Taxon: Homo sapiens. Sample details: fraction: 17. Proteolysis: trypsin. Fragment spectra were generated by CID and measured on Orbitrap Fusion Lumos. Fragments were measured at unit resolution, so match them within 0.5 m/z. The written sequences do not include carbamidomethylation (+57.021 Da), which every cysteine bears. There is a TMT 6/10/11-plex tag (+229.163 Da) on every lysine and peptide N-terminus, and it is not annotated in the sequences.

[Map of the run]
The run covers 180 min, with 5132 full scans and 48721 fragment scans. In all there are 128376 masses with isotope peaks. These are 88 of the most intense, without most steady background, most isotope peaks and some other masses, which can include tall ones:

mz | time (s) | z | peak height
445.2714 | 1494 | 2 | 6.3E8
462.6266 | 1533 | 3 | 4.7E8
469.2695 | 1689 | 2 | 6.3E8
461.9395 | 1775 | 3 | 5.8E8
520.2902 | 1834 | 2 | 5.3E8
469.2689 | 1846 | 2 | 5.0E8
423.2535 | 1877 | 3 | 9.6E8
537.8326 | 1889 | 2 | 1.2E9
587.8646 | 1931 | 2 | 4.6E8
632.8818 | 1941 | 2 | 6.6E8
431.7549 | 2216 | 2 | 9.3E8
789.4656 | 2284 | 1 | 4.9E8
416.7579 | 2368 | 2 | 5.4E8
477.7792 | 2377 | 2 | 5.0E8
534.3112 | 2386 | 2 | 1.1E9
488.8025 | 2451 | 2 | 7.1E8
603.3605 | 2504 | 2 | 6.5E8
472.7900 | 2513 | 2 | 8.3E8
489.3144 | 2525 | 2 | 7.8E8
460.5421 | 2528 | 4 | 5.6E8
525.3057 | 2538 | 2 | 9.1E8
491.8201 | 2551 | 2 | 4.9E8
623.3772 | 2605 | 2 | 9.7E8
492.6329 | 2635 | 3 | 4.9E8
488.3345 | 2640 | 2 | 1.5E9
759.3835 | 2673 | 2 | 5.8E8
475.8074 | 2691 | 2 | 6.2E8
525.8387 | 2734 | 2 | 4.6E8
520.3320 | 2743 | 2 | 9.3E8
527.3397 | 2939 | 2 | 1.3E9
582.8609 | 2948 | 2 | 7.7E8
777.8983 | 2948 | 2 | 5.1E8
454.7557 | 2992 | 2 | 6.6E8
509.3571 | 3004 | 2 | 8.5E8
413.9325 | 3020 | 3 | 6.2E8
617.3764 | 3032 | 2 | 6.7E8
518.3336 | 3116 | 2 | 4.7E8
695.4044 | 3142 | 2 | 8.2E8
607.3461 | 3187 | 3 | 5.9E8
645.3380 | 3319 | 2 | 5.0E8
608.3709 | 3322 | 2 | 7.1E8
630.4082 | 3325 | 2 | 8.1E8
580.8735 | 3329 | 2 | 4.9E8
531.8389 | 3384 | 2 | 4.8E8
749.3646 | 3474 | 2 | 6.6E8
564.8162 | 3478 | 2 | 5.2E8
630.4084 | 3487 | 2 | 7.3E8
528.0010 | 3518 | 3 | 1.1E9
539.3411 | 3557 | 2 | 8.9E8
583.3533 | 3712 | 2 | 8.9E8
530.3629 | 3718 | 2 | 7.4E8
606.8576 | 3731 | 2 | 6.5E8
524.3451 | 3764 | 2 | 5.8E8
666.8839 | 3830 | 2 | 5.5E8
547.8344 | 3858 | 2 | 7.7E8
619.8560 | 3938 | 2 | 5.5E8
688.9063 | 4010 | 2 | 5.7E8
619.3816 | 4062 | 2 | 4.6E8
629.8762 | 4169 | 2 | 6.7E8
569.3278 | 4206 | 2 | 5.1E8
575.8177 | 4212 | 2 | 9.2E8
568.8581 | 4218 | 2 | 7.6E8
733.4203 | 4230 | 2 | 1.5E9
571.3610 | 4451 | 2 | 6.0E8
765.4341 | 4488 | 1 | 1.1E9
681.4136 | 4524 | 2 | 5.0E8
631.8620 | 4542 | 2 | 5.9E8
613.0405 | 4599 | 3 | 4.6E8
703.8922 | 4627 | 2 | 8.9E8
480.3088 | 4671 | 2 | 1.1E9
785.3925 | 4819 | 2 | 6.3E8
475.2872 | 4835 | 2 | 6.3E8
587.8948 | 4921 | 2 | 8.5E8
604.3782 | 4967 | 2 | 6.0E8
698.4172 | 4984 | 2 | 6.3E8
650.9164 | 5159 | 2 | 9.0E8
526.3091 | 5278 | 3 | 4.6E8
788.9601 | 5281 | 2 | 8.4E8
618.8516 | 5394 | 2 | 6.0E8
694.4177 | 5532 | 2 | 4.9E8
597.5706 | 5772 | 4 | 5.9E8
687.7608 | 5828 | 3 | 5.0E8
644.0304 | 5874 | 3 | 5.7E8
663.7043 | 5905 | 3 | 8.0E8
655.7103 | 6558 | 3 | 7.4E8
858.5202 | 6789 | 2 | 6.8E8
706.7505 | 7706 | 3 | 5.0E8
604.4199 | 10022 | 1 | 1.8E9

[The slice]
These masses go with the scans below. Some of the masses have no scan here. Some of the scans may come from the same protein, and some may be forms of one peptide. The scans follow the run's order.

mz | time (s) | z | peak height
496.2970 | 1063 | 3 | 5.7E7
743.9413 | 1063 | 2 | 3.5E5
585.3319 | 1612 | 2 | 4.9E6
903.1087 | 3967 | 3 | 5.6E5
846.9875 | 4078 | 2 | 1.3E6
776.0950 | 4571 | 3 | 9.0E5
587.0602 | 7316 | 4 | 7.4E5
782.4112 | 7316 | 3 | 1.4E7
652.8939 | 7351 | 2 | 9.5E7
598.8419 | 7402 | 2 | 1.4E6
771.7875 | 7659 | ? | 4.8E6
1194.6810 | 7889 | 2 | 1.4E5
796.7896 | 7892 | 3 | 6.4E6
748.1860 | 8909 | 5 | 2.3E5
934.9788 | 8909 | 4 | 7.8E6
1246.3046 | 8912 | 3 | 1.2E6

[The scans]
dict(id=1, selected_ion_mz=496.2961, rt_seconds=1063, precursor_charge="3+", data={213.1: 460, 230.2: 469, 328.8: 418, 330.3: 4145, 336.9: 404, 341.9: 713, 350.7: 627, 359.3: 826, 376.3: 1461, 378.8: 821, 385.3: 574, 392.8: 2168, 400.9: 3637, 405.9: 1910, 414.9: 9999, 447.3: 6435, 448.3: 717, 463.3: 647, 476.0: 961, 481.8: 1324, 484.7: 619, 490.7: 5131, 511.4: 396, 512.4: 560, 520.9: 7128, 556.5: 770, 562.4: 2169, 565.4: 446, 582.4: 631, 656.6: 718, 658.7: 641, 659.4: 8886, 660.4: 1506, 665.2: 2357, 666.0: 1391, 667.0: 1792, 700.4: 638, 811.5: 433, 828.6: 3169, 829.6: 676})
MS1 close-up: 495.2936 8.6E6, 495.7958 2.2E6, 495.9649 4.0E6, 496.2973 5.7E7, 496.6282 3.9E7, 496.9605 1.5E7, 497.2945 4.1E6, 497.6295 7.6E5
Fragment annotation: b6++ = 414.9, y4 = 659.4, b8++ = 520.9, y2 = 447.3, p-H2O+++ = 490.7, y4++ = 330.3, b6 = 828.6, y3 = 562.4, b6-H2O++ = 405.9, y4 iso1 = 660.4, y1 = 376.3, y1-NH3 = 359.3, b9++ = 556.5, y2 iso1 = 448.3, b5-H2O++ = 341.9, b6 iso1 = 829.6, b7++ = 463.3, b5 = 700.4, b4-NH3 = 582.4, b5++ = 350.7, y5-H2O++ = 385.3, b6-NH3 = 811.5, b3-NH3 = 511.4
Peptide: RAAATQPDAK
Confidence: 0.99

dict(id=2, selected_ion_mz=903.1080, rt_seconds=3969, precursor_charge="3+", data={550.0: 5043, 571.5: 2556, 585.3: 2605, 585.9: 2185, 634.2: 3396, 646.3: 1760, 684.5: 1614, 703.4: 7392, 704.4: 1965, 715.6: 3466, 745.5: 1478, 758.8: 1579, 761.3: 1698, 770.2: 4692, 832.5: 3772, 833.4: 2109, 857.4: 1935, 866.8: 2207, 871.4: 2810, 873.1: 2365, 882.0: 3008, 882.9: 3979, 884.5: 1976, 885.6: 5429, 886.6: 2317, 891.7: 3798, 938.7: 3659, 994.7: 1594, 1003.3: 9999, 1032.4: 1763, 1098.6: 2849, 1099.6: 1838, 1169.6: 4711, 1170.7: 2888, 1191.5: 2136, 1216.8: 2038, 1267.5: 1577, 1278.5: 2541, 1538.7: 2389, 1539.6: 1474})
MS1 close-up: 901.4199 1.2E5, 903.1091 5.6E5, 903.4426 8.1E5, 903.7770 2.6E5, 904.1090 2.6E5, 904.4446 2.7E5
Fragment annotation: b15++ = 1003.3, y6 = 703.4, b7++ = 550.0, b8 = 1169.6, y13++ = 770.2, y7 = 832.5, b14++ = 938.7, b10++ = 715.6, b9++ = 634.2, b8 iso1 = 1170.7, b7 = 1098.6, b5 = 871.4, b8++ = 585.3, y11 = 1278.5, y13 = 1538.7, y10 = 1191.5, y7 iso1 = 833.4, b19++ = 1216.8, y6 iso1 = 704.4, b7 iso1 = 1099.6, y5 = 646.3, b11++ = 758.8, b20++ = 1267.5, y13 iso1 = 1539.6
Peptide: LRDEQLNAPYSCQAEGPCLTR
Confidence: 0.99

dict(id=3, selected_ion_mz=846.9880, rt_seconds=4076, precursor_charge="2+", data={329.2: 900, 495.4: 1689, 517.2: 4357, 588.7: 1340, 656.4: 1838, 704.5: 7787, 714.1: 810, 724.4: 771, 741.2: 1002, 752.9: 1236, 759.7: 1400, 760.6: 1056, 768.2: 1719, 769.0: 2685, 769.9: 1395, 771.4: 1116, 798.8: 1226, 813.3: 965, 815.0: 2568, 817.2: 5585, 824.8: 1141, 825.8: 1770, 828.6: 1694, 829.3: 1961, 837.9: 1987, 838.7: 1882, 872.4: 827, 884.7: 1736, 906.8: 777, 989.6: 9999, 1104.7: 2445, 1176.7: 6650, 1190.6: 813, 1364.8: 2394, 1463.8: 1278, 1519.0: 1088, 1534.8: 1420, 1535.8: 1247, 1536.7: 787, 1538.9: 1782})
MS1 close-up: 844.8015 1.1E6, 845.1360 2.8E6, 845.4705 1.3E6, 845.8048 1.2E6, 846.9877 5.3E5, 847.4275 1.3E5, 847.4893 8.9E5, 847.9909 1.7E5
Fragment annotation: y6 = 989.6, b4 = 704.5, b6 = 1176.7, y4 = 517.2, y7 = 1104.7, y9 = 1364.8, p-H2O++ = 837.9, y6++ = 495.4, b9 = 1519.0, b1 = 329.2
Peptide: VLFDKDVNER
Confidence: 0.99

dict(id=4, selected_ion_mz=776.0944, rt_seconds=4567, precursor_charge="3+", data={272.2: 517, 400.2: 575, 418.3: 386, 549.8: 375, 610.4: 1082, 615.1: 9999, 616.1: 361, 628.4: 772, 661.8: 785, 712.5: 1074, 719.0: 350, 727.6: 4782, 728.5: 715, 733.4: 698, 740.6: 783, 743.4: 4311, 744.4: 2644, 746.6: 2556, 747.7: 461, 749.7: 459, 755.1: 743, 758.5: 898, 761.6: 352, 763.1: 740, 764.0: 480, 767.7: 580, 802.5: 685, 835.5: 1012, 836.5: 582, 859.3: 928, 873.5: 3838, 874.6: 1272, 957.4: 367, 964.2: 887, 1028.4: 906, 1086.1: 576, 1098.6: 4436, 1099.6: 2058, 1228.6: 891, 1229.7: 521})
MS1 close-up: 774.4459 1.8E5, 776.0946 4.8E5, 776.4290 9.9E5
Fragment annotation: y11++ = 615.1, y13++ = 727.6, b8 = 1098.6, b6 = 873.5, b12++ = 746.6, b8 iso1 = 1099.6, b6 iso1 = 874.6, y5 = 610.4, y7 = 835.5, b14++ = 859.3, b17++ = 1028.4, y11 = 1228.6, b16++ = 964.2, y14++ = 763.1, b5 = 802.5, y7 iso1 = 836.5, y3 = 400.2, y11 iso1 = 1229.7, y2 = 272.2, y7++ = 418.3, b8++ = 549.8
Peptide: ETTLQAPQPPQAPQPLQPR
Confidence: 0.90

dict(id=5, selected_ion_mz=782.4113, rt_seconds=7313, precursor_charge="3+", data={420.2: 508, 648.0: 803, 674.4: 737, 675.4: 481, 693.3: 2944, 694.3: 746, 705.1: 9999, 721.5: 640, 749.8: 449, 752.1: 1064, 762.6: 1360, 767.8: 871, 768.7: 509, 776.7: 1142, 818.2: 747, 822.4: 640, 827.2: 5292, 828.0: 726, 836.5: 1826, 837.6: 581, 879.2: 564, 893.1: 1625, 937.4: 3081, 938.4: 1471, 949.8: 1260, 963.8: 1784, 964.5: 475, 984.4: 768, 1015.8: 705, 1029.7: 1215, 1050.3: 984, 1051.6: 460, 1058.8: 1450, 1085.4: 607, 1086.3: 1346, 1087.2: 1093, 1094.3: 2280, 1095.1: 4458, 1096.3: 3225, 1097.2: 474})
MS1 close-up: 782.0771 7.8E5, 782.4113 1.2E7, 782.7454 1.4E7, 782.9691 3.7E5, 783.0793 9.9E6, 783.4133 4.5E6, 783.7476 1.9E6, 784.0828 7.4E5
Fragment annotation: y9++ = 705.1, y11++ = 827.2, b6 = 937.4, b4 = 693.3, b10++ = 836.5, y14++ = 963.8, b11++ = 893.1, b6 iso1 = 938.4, y10++ = 762.6, b14++ = 1086.3, b12++ = 949.8, b13++ = 1029.7, p-H2O+++ = 776.7, b7++ = 648.0, b4 iso1 = 694.3, y5 = 674.4, b8++ = 721.5, b5 = 822.4, b1 = 420.2, y8 = 1051.6
Peptide: W[Trp->Kynurenin]GTDEDKFTEILCLR
Confidence: 0.90

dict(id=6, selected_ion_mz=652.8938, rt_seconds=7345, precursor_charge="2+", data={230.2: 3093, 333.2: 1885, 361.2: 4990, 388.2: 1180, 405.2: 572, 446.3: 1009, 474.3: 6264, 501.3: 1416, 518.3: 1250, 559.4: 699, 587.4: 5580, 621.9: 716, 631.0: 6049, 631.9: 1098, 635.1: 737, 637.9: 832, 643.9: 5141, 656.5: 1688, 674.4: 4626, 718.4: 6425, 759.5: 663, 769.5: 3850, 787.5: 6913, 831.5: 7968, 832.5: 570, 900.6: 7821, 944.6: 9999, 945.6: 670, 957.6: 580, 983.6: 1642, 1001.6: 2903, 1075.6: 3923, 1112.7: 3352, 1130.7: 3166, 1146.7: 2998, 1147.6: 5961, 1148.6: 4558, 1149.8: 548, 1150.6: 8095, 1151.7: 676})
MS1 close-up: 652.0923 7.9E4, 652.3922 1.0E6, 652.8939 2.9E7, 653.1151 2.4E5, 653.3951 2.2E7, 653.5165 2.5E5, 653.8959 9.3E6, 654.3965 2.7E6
Fragment annotation: y8 = 944.6, y7 = 831.5, b6 = 900.6, b5 = 787.5, y6 = 718.4, b2 = 474.3, b3 = 587.4, p-H2O++ = 643.9, b1 = 361.2, b4 = 674.4, b5-H2O = 769.5, b8-H2O = 1112.7, b8 = 1130.7, b7 = 1001.6, a1 = 333.2, b4-H2O = 656.5, b7-H2O = 983.6, y4-NH3 = 501.3, y4 = 518.3, y3-NH3 = 388.2, a2 = 446.3, a3 = 559.4, y8 iso1 = 945.6, a5 = 759.5, y3 = 405.2, y7 iso1 = 832.5
Peptide: MLISILTER
Confidence: 0.99

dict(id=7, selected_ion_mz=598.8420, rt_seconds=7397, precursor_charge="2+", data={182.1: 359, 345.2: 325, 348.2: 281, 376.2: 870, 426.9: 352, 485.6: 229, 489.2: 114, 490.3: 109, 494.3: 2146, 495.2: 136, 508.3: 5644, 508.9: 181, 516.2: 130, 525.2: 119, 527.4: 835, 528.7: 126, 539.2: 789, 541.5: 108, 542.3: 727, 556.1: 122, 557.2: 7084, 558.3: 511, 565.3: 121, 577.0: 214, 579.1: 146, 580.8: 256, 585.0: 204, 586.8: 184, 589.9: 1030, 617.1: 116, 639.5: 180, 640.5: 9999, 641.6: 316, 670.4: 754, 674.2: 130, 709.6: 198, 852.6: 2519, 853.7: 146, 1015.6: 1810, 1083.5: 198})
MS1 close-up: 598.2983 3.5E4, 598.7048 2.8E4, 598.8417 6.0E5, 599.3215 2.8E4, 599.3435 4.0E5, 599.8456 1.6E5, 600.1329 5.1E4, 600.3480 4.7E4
Fragment annotation: b4 = 640.5, y4 = 557.2, b6 = 852.6, b7 = 1015.6, p-H2O++ = 589.9, b3 = 527.4, y4-H2O = 539.2, y5 = 670.4, y4 iso1 = 558.3, y1 = 182.1, y2 = 345.2, b4 iso1 = 641.6, b6 iso1 = 853.7
Peptide: ALLLPDYY
Confidence: 0.98

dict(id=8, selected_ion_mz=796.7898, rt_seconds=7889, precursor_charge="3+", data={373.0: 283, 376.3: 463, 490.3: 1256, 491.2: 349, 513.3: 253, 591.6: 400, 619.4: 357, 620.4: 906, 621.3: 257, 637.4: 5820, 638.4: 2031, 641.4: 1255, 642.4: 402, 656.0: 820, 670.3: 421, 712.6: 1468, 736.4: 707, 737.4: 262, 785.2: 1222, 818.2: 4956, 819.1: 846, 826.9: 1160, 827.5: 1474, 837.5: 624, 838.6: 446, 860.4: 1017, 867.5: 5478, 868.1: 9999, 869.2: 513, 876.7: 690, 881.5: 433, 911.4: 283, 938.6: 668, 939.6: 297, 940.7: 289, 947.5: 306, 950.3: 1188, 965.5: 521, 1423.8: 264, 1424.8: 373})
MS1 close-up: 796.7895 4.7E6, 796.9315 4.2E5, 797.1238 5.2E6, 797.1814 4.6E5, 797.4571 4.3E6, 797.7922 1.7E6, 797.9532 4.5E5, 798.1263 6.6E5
Fragment annotation: y3 = 637.4, b14-H2O++ = 867.5, b13-H2O++ = 818.2, y3 iso1 = 638.4, b11++ = 712.6, y2 = 490.3, b4 = 641.4, b15++ = 950.3, b13++ = 826.9, y3-NH3 = 620.4, b10++ = 656.0, y4 = 736.4, b14++ = 876.7, y5 = 837.5, y6 = 965.5, y1 = 376.3, b4 iso1 = 642.4, b9++ = 591.6, y3-H2O = 619.4, y2 iso1 = 491.2, y6-H2O = 947.5, b11 = 1423.8, y4 iso1 = 737.4, y3-NH3 iso1 = 621.3, b3 = 513.3
Peptide: AVLQPSINEEIQTVFNK
Confidence: 0.99

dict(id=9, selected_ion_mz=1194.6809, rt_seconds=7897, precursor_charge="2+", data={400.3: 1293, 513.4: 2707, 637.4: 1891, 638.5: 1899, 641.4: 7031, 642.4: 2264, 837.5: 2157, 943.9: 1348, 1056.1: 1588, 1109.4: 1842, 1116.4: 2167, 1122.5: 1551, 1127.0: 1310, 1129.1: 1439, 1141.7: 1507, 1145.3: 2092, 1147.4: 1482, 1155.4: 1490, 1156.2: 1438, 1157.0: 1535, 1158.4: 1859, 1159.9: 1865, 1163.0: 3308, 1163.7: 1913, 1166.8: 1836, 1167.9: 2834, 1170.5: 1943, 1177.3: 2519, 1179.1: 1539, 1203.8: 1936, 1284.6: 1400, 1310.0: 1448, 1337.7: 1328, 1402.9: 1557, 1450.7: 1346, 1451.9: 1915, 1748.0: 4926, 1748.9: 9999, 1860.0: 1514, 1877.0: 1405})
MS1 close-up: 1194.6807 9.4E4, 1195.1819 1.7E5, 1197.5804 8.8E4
The same neutral mass as scan 8, at another charge and at about the same time. Recurring here: scan 8's b3, b4, y3 and y5.
Fragment annotation: b4 = 641.4, y13 = 1748.0, b3 = 513.4, b4 iso1 = 642.4, y5 = 837.5, y3 = 637.4, y10 = 1450.7, b2 = 400.3
Peptide: AVLQPSINEEIQTVFNK
Confidence: 0.90

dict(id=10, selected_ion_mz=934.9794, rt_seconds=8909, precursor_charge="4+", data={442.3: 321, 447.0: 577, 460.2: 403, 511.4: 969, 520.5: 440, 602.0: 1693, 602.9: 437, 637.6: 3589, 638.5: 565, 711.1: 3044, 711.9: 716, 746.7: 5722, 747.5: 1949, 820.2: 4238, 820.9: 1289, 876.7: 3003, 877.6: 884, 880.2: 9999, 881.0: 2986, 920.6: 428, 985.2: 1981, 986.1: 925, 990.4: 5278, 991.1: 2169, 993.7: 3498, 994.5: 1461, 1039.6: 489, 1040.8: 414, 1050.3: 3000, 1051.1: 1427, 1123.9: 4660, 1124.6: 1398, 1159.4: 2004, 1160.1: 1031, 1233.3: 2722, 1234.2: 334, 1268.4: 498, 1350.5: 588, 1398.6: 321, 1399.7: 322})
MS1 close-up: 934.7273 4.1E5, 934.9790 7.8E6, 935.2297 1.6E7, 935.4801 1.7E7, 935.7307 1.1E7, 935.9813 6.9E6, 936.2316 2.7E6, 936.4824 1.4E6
Fragment annotation: y16++ = 880.2, b12++ = 746.7, b16++ = 990.4, y20++ = 1123.9, b13++ = 820.2, b10++ = 637.6, y18++ = 993.7, b11++ = 711.1, b14++ = 876.7, y19++ = 1050.3, y21++ = 1159.4, b9++ = 602.0, b19++ = 1160.1, a3 = 511.4, y23++ = 1268.4, b8 = 1039.6, b8++ = 520.5, y17-H2O++ = 920.6, y4 = 460.2
Peptide: VLPAQATEYAFAFIQVPQDDDARTDAVDSVVR
Confidence: 0.90

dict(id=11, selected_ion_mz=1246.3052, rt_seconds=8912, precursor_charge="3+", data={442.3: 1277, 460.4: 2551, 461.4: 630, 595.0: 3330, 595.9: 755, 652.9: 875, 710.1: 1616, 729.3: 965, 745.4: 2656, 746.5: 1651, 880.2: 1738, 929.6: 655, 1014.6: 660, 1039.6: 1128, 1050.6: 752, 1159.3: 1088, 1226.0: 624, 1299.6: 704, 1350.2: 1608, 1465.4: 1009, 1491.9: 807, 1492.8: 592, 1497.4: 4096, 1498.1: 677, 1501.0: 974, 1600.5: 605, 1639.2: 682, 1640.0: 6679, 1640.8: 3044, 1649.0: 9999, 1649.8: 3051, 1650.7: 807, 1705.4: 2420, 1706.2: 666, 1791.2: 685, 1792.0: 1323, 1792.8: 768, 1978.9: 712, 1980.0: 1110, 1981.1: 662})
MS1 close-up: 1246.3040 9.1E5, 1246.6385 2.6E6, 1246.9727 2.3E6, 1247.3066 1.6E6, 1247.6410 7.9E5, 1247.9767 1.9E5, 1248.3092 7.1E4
Same neutral mass as scan 10, at another charge and at about the same time. Shared peaks include that scan's b8, y4, y16++ and y21++.
Fragment annotation: y11++ = 595.0, y7 = 745.4, y4 = 460.4, y16++ = 880.2, y7 iso1 = 746.5, y13++ = 710.1, b2 = 442.3, b8 = 1039.6, y21++ = 1159.3, b12 = 1491.9, y17++ = 929.6, y4 iso1 = 461.4, b12 iso1 = 1492.8
Peptide: VLPAQATEYAFAFIQVPQDDDARTDAVDSVVR
Confidence: 0.90

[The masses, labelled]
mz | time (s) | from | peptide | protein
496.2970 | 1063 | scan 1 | RAAATQPDAK | SND1
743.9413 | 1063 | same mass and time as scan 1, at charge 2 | RAAATQPDAK | SND1
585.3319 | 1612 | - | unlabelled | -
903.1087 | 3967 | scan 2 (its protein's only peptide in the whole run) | LRDEQLNAPYSCQAEGPCLTR | TARS3 (rests on one peptide)
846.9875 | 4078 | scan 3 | VLFDKDVNER | STAT1
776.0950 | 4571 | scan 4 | ETTLQAPQPPQAPQPLQPR | PPHLN1
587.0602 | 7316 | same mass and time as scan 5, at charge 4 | W[Trp->Kynurenin]GTDEDKFTEILCLR | ANXA3
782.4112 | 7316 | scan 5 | W[Trp->Kynurenin]GTDEDKFTEILCLR | ANXA3
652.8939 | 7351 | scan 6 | MLISILTER | ANXA3
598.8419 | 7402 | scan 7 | ALLLPDYY | SND1
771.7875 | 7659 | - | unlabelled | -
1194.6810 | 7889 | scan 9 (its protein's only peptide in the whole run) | AVLQPSINEEIQTVFNK | DNTTIP1 (rests on one peptide)
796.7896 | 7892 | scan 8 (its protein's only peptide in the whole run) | AVLQPSINEEIQTVFNK | DNTTIP1 (rests on one peptide)
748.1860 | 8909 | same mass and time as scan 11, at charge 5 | VLPAQATEYAFAFIQVPQDDDARTDAVDSVVR | SND1
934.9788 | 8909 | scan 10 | VLPAQATEYAFAFIQVPQDDDARTDAVDSVVR | SND1
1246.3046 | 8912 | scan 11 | VLPAQATEYAFAFIQVPQDDDARTDAVDSVVR | SND1

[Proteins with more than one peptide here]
- Scans 1, 7, 10 and 11: 3 peptides of Staphylococcal nuclease domain-containing protein 1 (SND1, Q7KZF4). These scans cover residues 62-71, 210-217 and 788-819 of its 910 residues.
- Scans 5 and 6: 2 peptides of Annexin A3 (ANXA3, P12429). These scans cover residues 40-48 and 190-204 of its 323 residues.